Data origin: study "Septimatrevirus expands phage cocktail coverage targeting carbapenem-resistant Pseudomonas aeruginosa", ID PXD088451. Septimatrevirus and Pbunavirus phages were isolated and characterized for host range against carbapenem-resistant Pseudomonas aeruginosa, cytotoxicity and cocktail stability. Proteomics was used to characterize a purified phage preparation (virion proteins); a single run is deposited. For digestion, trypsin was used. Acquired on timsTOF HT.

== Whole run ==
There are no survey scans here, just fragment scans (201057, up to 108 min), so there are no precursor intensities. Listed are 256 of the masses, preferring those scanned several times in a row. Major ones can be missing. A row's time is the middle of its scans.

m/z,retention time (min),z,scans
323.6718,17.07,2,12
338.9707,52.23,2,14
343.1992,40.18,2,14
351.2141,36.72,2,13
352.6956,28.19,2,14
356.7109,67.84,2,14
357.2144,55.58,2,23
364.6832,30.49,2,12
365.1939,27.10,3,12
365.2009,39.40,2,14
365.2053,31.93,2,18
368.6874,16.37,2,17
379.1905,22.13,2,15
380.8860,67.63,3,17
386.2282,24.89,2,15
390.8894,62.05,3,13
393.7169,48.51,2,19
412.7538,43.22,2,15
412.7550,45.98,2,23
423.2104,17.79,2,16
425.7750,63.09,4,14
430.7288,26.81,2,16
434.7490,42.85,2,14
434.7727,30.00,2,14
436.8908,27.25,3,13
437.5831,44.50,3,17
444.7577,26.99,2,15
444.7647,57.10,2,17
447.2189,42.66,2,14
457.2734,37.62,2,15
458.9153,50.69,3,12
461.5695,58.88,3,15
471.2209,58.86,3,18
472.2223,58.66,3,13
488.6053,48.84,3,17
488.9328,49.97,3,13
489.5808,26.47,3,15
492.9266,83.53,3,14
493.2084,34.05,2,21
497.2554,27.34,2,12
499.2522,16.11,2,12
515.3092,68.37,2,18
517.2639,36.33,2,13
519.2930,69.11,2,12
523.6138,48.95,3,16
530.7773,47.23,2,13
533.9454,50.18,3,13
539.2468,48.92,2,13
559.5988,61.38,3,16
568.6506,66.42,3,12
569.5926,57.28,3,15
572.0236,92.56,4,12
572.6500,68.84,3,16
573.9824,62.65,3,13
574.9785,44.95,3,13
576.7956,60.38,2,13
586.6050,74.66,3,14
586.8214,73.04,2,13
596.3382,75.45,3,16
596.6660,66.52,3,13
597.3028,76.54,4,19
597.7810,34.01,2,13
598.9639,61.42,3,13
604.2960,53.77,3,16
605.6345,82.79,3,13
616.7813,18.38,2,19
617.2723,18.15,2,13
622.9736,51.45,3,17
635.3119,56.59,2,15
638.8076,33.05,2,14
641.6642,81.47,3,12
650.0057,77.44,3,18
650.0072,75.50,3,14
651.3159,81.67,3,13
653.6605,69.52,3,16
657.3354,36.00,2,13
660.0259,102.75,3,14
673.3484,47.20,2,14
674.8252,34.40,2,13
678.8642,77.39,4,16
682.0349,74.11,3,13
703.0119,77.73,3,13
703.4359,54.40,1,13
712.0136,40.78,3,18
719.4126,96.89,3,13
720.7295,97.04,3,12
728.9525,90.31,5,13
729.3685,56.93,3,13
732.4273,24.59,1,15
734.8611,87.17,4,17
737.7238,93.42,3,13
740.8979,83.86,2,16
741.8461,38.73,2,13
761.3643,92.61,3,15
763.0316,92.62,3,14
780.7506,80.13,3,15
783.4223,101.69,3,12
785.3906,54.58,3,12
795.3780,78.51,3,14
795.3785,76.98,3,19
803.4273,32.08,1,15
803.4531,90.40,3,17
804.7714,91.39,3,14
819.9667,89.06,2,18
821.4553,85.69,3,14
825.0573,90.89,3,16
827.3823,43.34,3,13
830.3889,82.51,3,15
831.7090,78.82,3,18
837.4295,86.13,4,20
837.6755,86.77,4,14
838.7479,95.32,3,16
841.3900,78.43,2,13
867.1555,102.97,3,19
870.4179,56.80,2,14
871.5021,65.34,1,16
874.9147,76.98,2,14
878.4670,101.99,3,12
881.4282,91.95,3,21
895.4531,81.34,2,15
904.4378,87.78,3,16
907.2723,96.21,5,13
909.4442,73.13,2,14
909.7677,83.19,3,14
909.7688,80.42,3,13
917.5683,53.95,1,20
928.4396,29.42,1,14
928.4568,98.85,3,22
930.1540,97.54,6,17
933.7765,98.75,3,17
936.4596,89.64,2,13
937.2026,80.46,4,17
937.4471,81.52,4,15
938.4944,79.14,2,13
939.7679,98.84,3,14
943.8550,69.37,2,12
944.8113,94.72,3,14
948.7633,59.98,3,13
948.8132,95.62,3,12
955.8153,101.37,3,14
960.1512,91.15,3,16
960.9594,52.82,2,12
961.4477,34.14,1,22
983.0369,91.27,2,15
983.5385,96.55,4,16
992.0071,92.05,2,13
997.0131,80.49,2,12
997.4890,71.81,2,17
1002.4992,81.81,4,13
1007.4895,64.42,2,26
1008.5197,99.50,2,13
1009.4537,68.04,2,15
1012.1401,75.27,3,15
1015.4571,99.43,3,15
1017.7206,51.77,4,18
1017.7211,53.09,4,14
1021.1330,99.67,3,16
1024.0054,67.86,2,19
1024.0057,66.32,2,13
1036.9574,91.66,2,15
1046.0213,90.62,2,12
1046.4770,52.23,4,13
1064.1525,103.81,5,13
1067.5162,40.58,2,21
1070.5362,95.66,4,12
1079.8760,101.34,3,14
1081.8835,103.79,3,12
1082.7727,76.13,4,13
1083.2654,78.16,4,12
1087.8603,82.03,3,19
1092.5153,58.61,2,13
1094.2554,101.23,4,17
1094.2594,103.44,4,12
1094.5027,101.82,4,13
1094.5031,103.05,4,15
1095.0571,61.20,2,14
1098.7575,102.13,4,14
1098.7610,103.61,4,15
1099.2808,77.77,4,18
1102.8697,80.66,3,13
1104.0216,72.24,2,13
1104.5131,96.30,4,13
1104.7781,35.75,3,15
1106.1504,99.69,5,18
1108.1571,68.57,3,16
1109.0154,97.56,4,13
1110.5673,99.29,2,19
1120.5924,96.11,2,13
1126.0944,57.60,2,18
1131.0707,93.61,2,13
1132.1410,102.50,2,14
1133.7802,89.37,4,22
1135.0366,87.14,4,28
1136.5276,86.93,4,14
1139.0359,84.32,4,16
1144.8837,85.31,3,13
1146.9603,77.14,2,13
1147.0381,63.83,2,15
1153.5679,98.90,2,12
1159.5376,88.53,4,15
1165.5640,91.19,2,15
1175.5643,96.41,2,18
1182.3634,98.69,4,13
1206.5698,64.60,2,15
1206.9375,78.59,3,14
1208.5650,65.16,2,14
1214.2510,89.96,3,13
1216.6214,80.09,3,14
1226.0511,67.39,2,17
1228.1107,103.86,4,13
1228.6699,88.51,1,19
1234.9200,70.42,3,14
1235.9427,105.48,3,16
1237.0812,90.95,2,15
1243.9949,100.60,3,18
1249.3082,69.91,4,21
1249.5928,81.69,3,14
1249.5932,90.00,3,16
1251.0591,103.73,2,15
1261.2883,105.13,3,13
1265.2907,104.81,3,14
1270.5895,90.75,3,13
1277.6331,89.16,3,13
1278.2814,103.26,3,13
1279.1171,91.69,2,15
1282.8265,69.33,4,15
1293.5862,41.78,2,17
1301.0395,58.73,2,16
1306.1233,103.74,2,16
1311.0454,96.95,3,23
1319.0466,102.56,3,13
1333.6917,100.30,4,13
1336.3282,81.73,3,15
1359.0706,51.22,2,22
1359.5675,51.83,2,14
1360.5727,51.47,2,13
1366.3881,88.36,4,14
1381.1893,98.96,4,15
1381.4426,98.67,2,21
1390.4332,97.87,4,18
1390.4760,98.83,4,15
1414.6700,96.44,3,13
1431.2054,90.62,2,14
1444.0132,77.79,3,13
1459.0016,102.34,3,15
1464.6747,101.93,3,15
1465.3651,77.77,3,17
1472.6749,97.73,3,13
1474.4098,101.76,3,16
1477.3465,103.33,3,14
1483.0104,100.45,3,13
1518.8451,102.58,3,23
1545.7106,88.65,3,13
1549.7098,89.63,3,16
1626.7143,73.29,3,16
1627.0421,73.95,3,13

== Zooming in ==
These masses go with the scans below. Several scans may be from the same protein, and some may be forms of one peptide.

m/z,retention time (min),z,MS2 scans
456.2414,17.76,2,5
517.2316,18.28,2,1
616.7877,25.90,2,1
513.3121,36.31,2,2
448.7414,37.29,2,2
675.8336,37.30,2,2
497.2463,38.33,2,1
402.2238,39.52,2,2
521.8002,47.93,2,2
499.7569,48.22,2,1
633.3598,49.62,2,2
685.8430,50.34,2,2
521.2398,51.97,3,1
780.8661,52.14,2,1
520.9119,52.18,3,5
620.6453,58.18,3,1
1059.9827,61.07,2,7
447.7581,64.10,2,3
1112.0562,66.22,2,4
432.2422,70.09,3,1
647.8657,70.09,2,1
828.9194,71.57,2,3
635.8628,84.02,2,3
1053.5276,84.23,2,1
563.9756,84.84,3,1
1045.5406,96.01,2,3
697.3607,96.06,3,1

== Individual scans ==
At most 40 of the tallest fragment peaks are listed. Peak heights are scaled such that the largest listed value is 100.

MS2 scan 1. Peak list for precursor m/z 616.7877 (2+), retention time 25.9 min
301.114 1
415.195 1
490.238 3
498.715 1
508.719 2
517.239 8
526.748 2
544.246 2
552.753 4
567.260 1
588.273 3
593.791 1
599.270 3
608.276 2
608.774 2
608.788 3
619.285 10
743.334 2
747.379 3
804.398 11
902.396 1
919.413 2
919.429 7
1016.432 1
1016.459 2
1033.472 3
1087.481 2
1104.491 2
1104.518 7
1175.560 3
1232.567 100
Best match: GAANDGKEWER - 0.99
Fragment assignments: 490.238 is y3; 619.285 is y4; 747.379 is y5; 804.398 is y6; 919.429 is y7; 1033.472 is y8; 517.239 is y8^2; 1104.518 is y9; 552.753 is y9^2; 1175.560 is y10; 588.273 is y10^2; 743.334 is b8; 902.396 is y7-NH3; 1016.432 is y8-NH3; 508.719 is y8-NH3^2; 1087.481 is y9-NH3; 544.246 is y9-NH3^2; 608.276 is parent-NH3^2; 1232.567 is parent; 301.114 is int AND; 415.195 is int NDGK; 608.774 is parent-NH3^2 isotope

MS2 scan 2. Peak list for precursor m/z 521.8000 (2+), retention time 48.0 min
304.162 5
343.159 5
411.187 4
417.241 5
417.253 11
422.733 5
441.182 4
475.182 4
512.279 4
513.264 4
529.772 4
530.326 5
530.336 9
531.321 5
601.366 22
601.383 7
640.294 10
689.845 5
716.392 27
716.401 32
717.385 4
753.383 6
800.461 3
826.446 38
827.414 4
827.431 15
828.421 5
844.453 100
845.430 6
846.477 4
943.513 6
Best match: VVQDALLER - 0.99
Fragment assignments: 304.162 is y2; 417.241 is y3; 530.326 is y4; 601.366 is y5; 716.392 is y6; 844.453 is y7; 422.733 is y7^2; 943.513 is y8; 513.264 is b5; 826.446 is y7-H2O; 827.431 is y7-NH3; 343.159 is int VQD

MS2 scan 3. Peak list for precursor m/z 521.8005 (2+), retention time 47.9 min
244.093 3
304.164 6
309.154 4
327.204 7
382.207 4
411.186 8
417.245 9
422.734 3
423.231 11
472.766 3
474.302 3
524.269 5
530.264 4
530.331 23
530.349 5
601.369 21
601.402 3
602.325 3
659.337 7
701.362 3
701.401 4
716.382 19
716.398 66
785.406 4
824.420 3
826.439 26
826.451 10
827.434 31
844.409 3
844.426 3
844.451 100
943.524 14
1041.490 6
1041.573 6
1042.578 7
The same precursor as scan 2 and at about the same time. The peaks in common include that scan's y2, y3, y4, y5, y6, y7, y7^2 and y8.
Best match: VVQDALLER - 0.99
Fragment assignments: 304.164 is y2; 417.245 is y3; 530.331 is y4; 601.369 is y5; 716.398 is y6; 844.451 is y7; 422.734 is y7^2; 943.524 is y8; 327.204 is b3; 826.439 is y7-H2O; 827.434 is y7-NH3; 244.093 is int QD

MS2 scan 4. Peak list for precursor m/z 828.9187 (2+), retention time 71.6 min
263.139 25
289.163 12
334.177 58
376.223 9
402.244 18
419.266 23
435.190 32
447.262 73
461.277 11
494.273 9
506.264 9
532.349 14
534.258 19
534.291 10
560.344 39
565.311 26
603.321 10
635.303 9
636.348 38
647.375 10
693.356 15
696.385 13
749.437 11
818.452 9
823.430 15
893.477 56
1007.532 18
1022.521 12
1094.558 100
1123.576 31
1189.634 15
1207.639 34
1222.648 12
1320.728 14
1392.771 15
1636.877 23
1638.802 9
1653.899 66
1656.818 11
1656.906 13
Best match: DGVYVTQADITATFR - 0.90
Fragment assignments: 494.273 is y4; 823.430 is y7; 1022.521 is y9; 1123.576 is y10; 1222.648 is y11; 693.356 is y12^2; 435.190 is b4; 534.258 is b5; 635.303 is b6; 603.321 is y11-NH3^2; 506.264 is a5; 1656.818 is parent
Probable co-eluting peptide: YVALISNGSIAYINR, charge 2, m/z 827.46; its peaks: 263.139 is b2; 289.163 is y2; 334.177 is b3; 402.244 is y3; 447.262 is b4; 560.344 is b5; 565.311 is y4; 636.348 is y5; 647.375 is b6; 1007.532 is y9; 1094.558 is y10; 1207.639 is y11; 1320.728 is y12

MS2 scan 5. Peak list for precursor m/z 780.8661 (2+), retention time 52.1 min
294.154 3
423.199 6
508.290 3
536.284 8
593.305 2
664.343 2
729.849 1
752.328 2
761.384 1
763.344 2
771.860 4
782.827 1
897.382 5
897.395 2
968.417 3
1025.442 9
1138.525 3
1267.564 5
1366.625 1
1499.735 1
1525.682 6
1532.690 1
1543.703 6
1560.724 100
Best match: GHVELGAGSWDNYR - 0.90
Fragment assignments: 897.382 is y7; 968.417 is y8; 1025.442 is y9; 1138.525 is y10; 1267.564 is y11; 1366.625 is y12; 294.154 is b3; 423.199 is b4; 536.284 is b5; 593.305 is b6; 664.343 is b7; 508.290 is a5; 771.860 is parent-H2O^2; 1560.724 is parent

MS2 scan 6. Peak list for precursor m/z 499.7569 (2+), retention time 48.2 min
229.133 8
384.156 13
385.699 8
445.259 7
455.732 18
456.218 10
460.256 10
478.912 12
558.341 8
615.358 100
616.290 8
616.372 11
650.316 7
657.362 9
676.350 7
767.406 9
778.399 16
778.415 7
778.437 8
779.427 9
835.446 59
Best match: YGYGLNVGR - 0.99
Fragment assignments: 445.259 is y4; 558.341 is y5; 615.358 is y6; 778.415 is y7; 835.446 is y8; 384.156 is b3

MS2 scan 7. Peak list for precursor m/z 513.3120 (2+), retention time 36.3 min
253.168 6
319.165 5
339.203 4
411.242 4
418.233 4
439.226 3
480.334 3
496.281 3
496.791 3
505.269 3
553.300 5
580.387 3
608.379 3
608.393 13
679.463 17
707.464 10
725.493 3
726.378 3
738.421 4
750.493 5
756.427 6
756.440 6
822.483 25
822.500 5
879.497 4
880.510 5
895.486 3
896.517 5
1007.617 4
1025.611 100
Best match: IRPLQVDGK - 0.95
Fragment assignments: 319.165 is y3; 418.233 is y4; 756.427 is y7; 480.334 is b4; 608.393 is b5; 707.464 is b6; 822.483 is b7; 879.497 is b8; 738.421 is y7-H2O; 895.486 is y8-NH3; 253.168 is b2-NH3; 679.463 is a6; 339.203 is int PLQ; 553.300 is int PLQVD

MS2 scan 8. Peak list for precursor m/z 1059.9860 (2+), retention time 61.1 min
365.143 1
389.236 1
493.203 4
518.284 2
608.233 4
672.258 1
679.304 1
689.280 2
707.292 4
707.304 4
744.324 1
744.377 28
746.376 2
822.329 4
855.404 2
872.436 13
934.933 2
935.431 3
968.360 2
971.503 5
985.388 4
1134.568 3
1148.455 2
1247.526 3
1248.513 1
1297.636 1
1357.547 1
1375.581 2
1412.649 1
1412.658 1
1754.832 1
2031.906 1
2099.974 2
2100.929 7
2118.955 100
Best match: SYNQDVDYYVQPEEIEK - 0.99
Fragment assignments: 389.236 is y3; 518.284 is y4; 744.377 is y6; 872.436 is y7; 971.503 is y8; 1134.568 is y9; 1297.636 is y10; 1412.658 is y11; 1754.832 is y14; 934.933 is y15^2; 2031.906 is y16; 365.143 is b3; 493.203 is b4; 608.233 is b5; 707.304 is b6; 822.329 is b7; 985.388 is b8; 1148.455 is b9; 1247.526 is b10; 1375.581 is b11; 855.404 is y7-NH3; 689.280 is b6-H2O; 968.360 is b8-NH3; 679.304 is a6; 2118.955 is parent; 935.431 is y15^2 isotope

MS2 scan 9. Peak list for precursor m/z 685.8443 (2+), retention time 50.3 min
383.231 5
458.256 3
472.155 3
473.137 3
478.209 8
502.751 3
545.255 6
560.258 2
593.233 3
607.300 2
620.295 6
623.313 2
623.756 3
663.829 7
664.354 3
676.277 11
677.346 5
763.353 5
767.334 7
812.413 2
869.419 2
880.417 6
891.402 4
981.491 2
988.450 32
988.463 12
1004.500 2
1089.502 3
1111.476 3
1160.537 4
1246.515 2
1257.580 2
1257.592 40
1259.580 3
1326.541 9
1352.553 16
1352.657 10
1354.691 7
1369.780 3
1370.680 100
Best match: IPATPQVADMGDR - 0.99
Fragment assignments: 478.209 is y4; 593.233 is y5; 891.402 is y8; 988.450 is y9; 1089.502 is y10; 545.255 is y10^2; 1160.537 is y11; 1257.592 is y12; 383.231 is b4; 620.295 is y12-H2O^2; 1370.680 is parent

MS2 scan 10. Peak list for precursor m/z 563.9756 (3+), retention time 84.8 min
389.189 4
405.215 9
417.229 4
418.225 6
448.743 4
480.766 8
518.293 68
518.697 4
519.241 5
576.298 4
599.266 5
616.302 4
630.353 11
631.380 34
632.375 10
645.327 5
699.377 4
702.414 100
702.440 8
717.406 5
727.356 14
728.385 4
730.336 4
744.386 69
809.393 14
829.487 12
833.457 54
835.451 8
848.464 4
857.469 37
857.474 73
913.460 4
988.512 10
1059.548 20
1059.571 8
Best match: KLSVSDNIMAILETR - 0.90
Fragment assignments: 405.215 is y3; 518.293 is y4; 631.380 is y5; 702.414 is y6; 833.457 is y7; 417.229 is y7^2; 630.353 is b6; 744.386 is b7; 857.474 is b8; 988.512 is b9; 1059.548 is b10; 727.356 is b7-NH3; 699.377 is b13-NH3^2

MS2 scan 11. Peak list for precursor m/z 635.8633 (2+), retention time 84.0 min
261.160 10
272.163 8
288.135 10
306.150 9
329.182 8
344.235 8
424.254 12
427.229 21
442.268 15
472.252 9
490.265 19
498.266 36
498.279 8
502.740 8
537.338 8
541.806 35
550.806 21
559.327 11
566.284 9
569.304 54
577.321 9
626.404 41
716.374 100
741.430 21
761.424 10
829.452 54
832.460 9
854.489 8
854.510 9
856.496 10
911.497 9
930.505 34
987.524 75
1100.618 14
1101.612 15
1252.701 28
Best match: VAIGTLFAASLAH - 0.99
Fragment assignments: 427.229 is y4; 498.266 is y5; 569.304 is y6; 716.374 is y7; 829.452 is y8; 930.505 is y9; 987.524 is y10; 1100.618 is y11; 550.806 is y11^2; 442.268 is b5; 541.806 is y11-H2O^2; 577.321 is y12-H2O^2; 424.254 is b5-H2O; 537.338 is b6-H2O; 261.160 is int LF; 272.163 is int IGT; 1101.612 is y11 isotope

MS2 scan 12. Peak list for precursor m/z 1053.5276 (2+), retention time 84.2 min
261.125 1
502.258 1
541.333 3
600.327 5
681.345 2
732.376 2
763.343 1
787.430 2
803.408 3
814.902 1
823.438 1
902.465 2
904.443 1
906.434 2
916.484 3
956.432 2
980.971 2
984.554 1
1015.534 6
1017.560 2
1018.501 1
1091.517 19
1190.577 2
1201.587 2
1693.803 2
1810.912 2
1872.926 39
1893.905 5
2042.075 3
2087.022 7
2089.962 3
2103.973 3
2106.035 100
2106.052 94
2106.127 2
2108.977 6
Best match: VLSLQDM[+15.9949]LVPGQEEAFWK - 0.90
Fragment assignments: 1091.517 is y9; 1190.577 is y10; 1693.803 is y14; 1893.905 is y16; 541.333 is b5; 803.408 is b7; 916.484 is b8; 1015.534 is b9; 2106.052 is parent

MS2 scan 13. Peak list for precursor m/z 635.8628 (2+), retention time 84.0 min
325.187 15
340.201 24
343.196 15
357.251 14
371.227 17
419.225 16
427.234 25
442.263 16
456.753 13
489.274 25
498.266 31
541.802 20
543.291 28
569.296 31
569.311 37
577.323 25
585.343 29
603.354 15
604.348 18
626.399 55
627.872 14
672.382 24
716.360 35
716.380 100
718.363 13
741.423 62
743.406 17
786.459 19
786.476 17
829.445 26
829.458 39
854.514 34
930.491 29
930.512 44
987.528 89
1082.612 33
Same precursor as scan 11 and at about the same time. Shared peaks include that scan's b5, y4, y5, y6, y7, y8, y9 and y10.
Best match: VAIGTLFAASLAH - 0.99
Fragment assignments: 340.201 is y3; 427.234 is y4; 498.266 is y5; 569.311 is y6; 716.380 is y7; 829.458 is y8; 930.512 is y9; 987.528 is y10; 442.263 is b5; 456.753 is y9-H2O^2; 1082.612 is y11-H2O; 541.802 is y11-H2O^2; 577.323 is y12-H2O^2

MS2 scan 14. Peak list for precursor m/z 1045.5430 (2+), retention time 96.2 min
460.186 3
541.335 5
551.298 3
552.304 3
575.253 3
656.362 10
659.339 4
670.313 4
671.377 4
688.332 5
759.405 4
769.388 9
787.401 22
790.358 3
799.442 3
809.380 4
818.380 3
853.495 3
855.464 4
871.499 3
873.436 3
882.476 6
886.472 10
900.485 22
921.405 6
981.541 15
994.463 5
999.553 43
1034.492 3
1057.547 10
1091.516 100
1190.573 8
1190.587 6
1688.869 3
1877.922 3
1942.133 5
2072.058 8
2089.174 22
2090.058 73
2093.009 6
Against scan 12, this peptide measures about 15.97 Da lighter. Shared peaks include scan 12's b5, y9 and y10. Moved by the same mass: scan 12's b9 to 999.553, y16 to 1877.922.
Best match: VLSLQDMLVPGQEEAFWK - 0.99
Fragment assignments: 551.298 is y4; 809.380 is y6; 994.463 is y8; 1091.516 is y9; 1190.587 is y10; 1877.922 is y16; 541.335 is b5; 656.362 is b6; 787.401 is b7; 900.485 is b8; 999.553 is b9; 769.388 is b7-H2O; 882.476 is b8-H2O; 981.541 is b9-H2O; 759.405 is a7; 2090.058 is parent

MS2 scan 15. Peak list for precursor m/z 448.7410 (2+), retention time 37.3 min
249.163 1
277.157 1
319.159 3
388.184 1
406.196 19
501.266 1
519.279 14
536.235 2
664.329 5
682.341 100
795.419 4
Best match: TIYLSGDK - 0.99
Fragment assignments: 319.159 is y3; 406.196 is y4; 519.279 is y5; 682.341 is y6; 795.419 is y7; 388.184 is y4-H2O; 501.266 is y5-H2O; 664.329 is y6-H2O; 277.157 is int IY

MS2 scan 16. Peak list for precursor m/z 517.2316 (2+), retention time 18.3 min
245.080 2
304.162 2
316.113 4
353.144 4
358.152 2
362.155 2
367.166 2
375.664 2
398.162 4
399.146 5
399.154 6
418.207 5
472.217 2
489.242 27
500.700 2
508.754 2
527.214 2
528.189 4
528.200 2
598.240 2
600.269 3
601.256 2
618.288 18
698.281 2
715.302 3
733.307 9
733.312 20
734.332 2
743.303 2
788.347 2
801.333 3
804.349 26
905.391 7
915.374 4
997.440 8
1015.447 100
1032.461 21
Best match: QTADEANER - 0.99
Fragment assignments: 304.162 is y2; 418.207 is y3; 489.242 is y4; 618.288 is y5; 733.312 is y6; 367.166 is y6^2; 804.349 is y7; 905.391 is y8; 472.217 is y4-NH3; 600.269 is y5-H2O; 601.256 is y5-NH3; 715.302 is y6-H2O; 358.152 is y6-H2O^2; 398.162 is b4-H2O; 399.154 is b4-NH3; 527.214 is b5-H2O; 528.189 is b5-NH3; 598.240 is b6-H2O; 316.113 is int ADE

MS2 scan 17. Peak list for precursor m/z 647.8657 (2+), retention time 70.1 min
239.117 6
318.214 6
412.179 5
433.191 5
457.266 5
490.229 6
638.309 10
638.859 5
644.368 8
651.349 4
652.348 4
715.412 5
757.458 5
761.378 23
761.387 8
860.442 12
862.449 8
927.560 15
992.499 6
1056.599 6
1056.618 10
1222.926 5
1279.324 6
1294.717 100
Best match: THEGLLDILQR - 0.90
Fragment assignments: 644.368 is y5; 757.458 is y6; 927.560 is y8; 1056.599 is y9; 239.117 is b2; 651.349 is b6; 638.859 is parent-H2O^2; 1294.717 is parent

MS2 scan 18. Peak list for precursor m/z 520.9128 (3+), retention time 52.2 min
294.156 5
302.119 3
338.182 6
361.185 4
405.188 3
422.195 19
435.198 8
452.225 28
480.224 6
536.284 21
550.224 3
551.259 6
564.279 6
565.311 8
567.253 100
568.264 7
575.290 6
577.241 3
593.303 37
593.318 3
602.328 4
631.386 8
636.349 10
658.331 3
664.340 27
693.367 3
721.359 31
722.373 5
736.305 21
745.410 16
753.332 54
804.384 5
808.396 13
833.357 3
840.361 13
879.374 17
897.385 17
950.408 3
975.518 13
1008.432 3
The same neutral mass as scan 5, in a different charge state and at about the same time. The peaks in common include scan 5's b3, b5, b6, b7 and y7.
Best match: GHVELGAGSWDNYR - 0.99
Fragment assignments: 338.182 is y2; 452.225 is y3; 567.253 is y4; 753.332 is y5; 840.361 is y6; 897.385 is y7; 294.156 is b3; 536.284 is b5; 593.303 is b6; 664.340 is b7; 721.359 is b8; 361.185 is b8^2; 808.396 is b9; 435.198 is y3-NH3; 550.224 is y4-NH3; 736.305 is y5-NH3; 879.374 is y7-H2O; 950.408 is y8-H2O; 405.188 is b4-H2O; 575.290 is b6-H2O; 565.311 is a6; 636.349 is a7; 693.367 is a8

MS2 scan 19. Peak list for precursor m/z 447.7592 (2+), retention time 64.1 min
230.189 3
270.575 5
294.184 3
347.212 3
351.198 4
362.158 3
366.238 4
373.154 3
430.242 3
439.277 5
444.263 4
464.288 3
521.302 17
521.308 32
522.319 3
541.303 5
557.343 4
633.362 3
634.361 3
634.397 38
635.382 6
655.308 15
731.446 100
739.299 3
Best match: YPLGIGFK - 0.99
Fragment assignments: 294.184 is y2; 351.198 is y3; 464.288 is y4; 521.308 is y5; 634.397 is y6; 731.446 is y7

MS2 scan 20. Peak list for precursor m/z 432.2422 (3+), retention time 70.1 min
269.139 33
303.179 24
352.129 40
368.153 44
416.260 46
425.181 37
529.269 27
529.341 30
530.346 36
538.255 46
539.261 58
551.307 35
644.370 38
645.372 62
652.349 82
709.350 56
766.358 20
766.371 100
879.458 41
Best match: THEGLLDILQR - 0.99
Fragment assignments: 303.179 is y2; 416.260 is y3; 529.341 is y4; 644.370 is y5; 368.153 is b3; 425.181 is b4; 538.255 is b5; 766.371 is b7; 879.458 is b8

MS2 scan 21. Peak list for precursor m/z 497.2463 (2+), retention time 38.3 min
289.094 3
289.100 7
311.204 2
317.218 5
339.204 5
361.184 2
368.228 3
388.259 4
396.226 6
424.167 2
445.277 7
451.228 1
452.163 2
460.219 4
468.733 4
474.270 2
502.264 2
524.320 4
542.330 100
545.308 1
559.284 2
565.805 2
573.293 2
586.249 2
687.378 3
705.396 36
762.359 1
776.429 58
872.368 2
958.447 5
Best match: GC[+57.0215]AYPGALGK - 0.99
Fragment assignments: 317.218 is y3; 388.259 is y4; 445.277 is y5; 542.330 is y6; 705.396 is y7; 776.429 is y8; 468.733 is y9^2; 289.094 is b3; 452.163 is b4; 460.219 is y9-NH3^2; 424.167 is a4; 339.204 is int PGAL; 396.226 is int PGALG

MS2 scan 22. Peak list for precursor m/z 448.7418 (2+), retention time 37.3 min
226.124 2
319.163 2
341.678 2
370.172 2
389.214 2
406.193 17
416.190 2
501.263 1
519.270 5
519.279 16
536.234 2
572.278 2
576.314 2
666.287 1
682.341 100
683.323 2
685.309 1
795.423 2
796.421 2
The same precursor as scan 15 and at about the same time. The peaks in common include scan 15's y3, y4, y5, y6 and y7.
Best match: TIYLSGDK - 0.99
Fragment assignments: 319.163 is y3; 406.193 is y4; 519.279 is y5; 682.341 is y6; 341.678 is y6^2; 795.423 is y7; 501.263 is y5-H2O; 389.214 is y7-H2O^2

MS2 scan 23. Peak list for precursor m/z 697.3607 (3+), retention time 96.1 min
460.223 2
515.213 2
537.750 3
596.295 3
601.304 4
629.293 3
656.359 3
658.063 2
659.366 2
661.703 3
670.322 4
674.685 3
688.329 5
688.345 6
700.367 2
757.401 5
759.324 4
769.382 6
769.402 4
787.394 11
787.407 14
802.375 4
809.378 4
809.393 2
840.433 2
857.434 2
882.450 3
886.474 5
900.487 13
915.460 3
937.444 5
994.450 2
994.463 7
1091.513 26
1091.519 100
Same neutral mass as scan 14, at another charge and at about the same time. Shared peaks include that scan's b6, b7, b8, y6, y8 and y9.
Best match: VLSLQDMLVPGQEEAFWK - 0.90
Fragment assignments: 809.378 is y6; 937.444 is y7; 994.463 is y8; 1091.513 is y9; 656.359 is b6; 787.407 is b7; 900.487 is b8; 460.223 is y7-H2O^2; 537.750 is y9-NH3^2; 769.382 is b7-H2O

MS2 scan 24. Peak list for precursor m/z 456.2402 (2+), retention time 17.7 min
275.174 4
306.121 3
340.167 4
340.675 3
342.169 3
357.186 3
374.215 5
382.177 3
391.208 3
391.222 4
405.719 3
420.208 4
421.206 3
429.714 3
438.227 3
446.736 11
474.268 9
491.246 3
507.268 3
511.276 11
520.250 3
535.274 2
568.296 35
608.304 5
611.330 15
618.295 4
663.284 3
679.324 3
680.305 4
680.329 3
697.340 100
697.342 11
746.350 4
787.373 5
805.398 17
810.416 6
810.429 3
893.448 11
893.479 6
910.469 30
Best match: TIEGHAQR - 0.95
Fragment assignments: 374.215 is y3; 511.276 is y4; 568.296 is y5; 697.340 is y6; 810.416 is y7; 405.719 is y7^2; 357.186 is y3-NH3; 679.324 is y6-H2O; 340.167 is y6-H2O^2; 520.250 is b5-H2O

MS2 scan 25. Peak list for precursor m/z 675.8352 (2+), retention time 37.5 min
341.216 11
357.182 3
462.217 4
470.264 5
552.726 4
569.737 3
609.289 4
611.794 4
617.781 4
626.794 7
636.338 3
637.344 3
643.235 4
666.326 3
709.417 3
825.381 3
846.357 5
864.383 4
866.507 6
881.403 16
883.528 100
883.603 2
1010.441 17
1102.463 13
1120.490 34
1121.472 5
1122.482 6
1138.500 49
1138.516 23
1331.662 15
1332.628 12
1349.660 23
Best match: VIQEGNTFEGEK - 0.90
Fragment assignments: 462.217 is y4; 609.289 is y5; 881.403 is y8; 1010.441 is y9; 1138.500 is y10; 341.216 is b3; 470.264 is b4; 864.383 is y8-NH3; 1120.490 is y10-H2O; 1121.472 is y10-NH3; 617.781 is y11-NH3^2; 1122.482 is y10-NH3 isotope

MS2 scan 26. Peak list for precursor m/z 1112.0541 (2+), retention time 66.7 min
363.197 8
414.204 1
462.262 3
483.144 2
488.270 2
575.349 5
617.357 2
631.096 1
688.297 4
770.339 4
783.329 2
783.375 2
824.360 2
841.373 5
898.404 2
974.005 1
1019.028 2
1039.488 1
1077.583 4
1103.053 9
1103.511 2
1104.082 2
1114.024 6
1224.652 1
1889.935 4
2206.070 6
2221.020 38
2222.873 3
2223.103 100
Best match: ADQVNNQAGTFSSAGSLLVTSR - 0.90
Fragment assignments: 363.197 is y3; 462.262 is y4; 575.349 is y5; 1077.583 is y11; 1224.652 is y12; 1019.028 is y20^2; 414.204 is b4; 770.339 is b7; 841.373 is b8; 898.404 is b9; 824.360 is b8-NH3; 1103.053 is parent-H2O^2; 2223.103 is parent

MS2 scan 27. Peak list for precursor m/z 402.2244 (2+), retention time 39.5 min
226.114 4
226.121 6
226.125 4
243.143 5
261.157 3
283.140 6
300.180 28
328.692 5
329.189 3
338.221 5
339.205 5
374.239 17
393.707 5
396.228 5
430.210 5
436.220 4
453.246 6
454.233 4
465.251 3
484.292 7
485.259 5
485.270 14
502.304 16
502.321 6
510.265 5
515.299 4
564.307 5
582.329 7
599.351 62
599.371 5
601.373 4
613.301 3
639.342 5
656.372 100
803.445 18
Best match: FGPQLNK - 0.99
Fragment assignments: 261.157 is y2; 374.239 is y3; 502.304 is y4; 599.351 is y5; 300.180 is y5^2; 656.372 is y6; 328.692 is y6^2; 430.210 is b4; 484.292 is y4-H2O; 485.270 is y4-NH3; 243.143 is y4-NH3^2; 582.329 is y5-NH3; 639.342 is y6-NH3; 393.707 is parent-NH3^2; 803.445 is parent; 226.121 is int PQ; 283.140 is int GPQ; 339.205 is int PQL; 396.228 is int GPQL; 453.246 is int PQLN

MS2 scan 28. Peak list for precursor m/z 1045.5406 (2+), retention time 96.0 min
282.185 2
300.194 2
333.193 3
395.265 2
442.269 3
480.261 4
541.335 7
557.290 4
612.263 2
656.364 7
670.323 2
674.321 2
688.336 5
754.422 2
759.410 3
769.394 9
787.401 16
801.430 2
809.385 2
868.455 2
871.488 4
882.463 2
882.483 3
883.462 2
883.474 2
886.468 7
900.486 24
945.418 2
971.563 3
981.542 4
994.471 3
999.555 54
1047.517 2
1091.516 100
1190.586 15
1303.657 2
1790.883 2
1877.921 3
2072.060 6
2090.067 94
The same precursor as scan 14 and at about the same time. The peaks in common include that scan's b7, b8, b9, y6, y8, y9, y10 and y16.
Best match: VLSLQDMLVPGQEEAFWK - 0.99
Fragment assignments: 333.193 is y2; 480.261 is y3; 809.385 is y6; 994.471 is y8; 1091.516 is y9; 1190.586 is y10; 1303.657 is y11; 1790.883 is y15; 1877.921 is y16; 300.194 is b3; 541.335 is b5; 656.364 is b6; 787.401 is b7; 900.486 is b8; 999.555 is b9; 282.185 is b3-H2O; 395.265 is b4-H2O; 769.394 is b7-H2O; 882.483 is b8-H2O; 883.462 is b8-NH3; 981.542 is b9-H2O; 759.410 is a7; 971.563 is a9; 2090.067 is parent; 442.269 is int LSLQ; 612.263 is int PGQEEA

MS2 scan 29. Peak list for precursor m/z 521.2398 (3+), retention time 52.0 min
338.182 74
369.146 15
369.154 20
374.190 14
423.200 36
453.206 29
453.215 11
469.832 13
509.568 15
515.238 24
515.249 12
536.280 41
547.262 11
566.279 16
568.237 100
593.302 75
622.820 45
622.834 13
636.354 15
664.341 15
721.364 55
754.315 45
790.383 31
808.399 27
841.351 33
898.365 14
Relative to scan 5, this peptide measures about 0.98 Da heavier. Recurring here: scan 5's b4, b5, b6 and b7. Moved by the same mass: scan 5's y7 to 898.365.
Best match: GHVELGAGSWDN[+0.9840]YR - 0.98
Fragment assignments: 338.182 is y2; 453.206 is y3; 568.237 is y4; 754.315 is y5; 841.351 is y6; 898.365 is y7; 423.200 is b4; 536.280 is b5; 593.302 is b6; 664.341 is b7; 721.364 is b8; 808.399 is b9; 369.146 is y5-NH3^2; 790.383 is b9-H2O; 515.238 is parent-H2O^3

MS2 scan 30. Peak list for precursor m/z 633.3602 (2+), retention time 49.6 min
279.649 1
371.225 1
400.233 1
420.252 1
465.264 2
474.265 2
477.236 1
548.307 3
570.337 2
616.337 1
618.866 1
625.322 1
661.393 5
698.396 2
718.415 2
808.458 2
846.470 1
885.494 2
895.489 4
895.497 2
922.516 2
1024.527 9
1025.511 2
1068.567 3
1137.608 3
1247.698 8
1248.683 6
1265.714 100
Best match: KLESFIQTATK - 0.99
Fragment assignments: 420.252 is y4; 548.307 is y5; 661.393 is y6; 808.458 is y7; 895.489 is y8; 1024.527 is y9; 1137.608 is y10; 371.225 is b3; 718.415 is b6; 846.470 is b7; 474.265 is b8^2; 465.264 is b8-H2O^2; 1265.714 is parent; 477.236 is int LESF

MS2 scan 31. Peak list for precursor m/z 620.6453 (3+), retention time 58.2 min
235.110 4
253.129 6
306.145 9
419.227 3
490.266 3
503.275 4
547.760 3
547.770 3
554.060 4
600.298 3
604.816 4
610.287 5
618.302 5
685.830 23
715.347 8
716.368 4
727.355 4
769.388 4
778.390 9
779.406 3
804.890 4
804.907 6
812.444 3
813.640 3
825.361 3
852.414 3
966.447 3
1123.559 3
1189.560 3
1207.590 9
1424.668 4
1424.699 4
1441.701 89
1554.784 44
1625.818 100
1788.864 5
Best match: AYALAYLQNHPDIHPH - 0.99
Fragment assignments: 253.129 is y2; 503.275 is y4; 618.302 is y5; 715.347 is y6; 852.414 is y7; 966.447 is y8; 547.760 is y9^2; 1207.590 is y10; 685.830 is y11^2; 1441.701 is y12; 1554.784 is y13; 1625.818 is y14; 1788.864 is y15; 235.110 is b2; 306.145 is b3; 419.227 is b4; 490.266 is b5; 600.298 is y5-H2O; 1424.668 is y12-NH3; 769.388 is y13-NH3^2; 804.907 is y14-NH3^2; 727.355 is b13-NH3^2

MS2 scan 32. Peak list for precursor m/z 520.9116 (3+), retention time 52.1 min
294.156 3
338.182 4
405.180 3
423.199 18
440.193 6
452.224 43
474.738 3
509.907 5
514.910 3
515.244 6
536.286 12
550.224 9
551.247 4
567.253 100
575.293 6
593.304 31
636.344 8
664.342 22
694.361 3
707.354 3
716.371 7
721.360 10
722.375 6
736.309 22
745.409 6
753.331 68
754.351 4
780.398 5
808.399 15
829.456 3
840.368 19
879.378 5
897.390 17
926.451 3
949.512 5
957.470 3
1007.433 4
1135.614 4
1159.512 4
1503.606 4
The same precursor as scan 18 and at about the same time. Recurring here: that scan's b8, b9, y2, y3, y4, y5, y6 and y7.
Best match: GHVELGAGSWDNYR - 0.99
Fragment assignments: 338.182 is y2; 452.224 is y3; 567.253 is y4; 753.331 is y5; 840.368 is y6; 897.390 is y7; 294.156 is b3; 423.199 is b4; 536.286 is b5; 593.304 is b6; 664.342 is b7; 721.360 is b8; 808.399 is b9; 550.224 is y4-NH3; 736.309 is y5-NH3; 879.378 is y7-H2O; 440.193 is y7-H2O^2; 1007.433 is y9-H2O; 575.293 is b6-H2O; 636.344 is a7; 780.398 is a9; 514.910 is parent-H2O^3; 515.244 is parent-NH3^3

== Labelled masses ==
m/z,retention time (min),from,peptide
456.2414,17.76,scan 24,TIEGHAQR
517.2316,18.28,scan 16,QTADEANER
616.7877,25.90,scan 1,GAANDGKEWER
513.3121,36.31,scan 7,IRPLQVDGK
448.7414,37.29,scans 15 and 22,TIYLSGDK
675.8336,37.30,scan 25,VIQEGNTFEGEK
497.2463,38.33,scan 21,GC[+57.0215]AYPGALGK
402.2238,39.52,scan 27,FGPQLNK
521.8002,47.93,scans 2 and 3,VVQDALLER
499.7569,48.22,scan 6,YGYGLNVGR
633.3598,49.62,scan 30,KLESFIQTATK
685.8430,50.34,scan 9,IPATPQVADMGDR
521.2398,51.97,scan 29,GHVELGAGSWDN[+0.9840]YR
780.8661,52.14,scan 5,GHVELGAGSWDNYR
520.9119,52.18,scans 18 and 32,GHVELGAGSWDNYR
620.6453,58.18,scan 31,AYALAYLQNHPDIHPH
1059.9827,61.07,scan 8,SYNQDVDYYVQPEEIEK
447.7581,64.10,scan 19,YPLGIGFK
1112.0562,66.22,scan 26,ADQVNNQAGTFSSAGSLLVTSR
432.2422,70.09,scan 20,THEGLLDILQR
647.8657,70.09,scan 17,THEGLLDILQR
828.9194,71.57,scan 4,DGVYVTQADITATFR
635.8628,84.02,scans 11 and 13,VAIGTLFAASLAH
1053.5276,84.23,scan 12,VLSLQDM[+15.9949]LVPGQEEAFWK
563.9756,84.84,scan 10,KLSVSDNIMAILETR
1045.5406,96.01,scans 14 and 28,VLSLQDMLVPGQEEAFWK
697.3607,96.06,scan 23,VLSLQDMLVPGQEEAFWK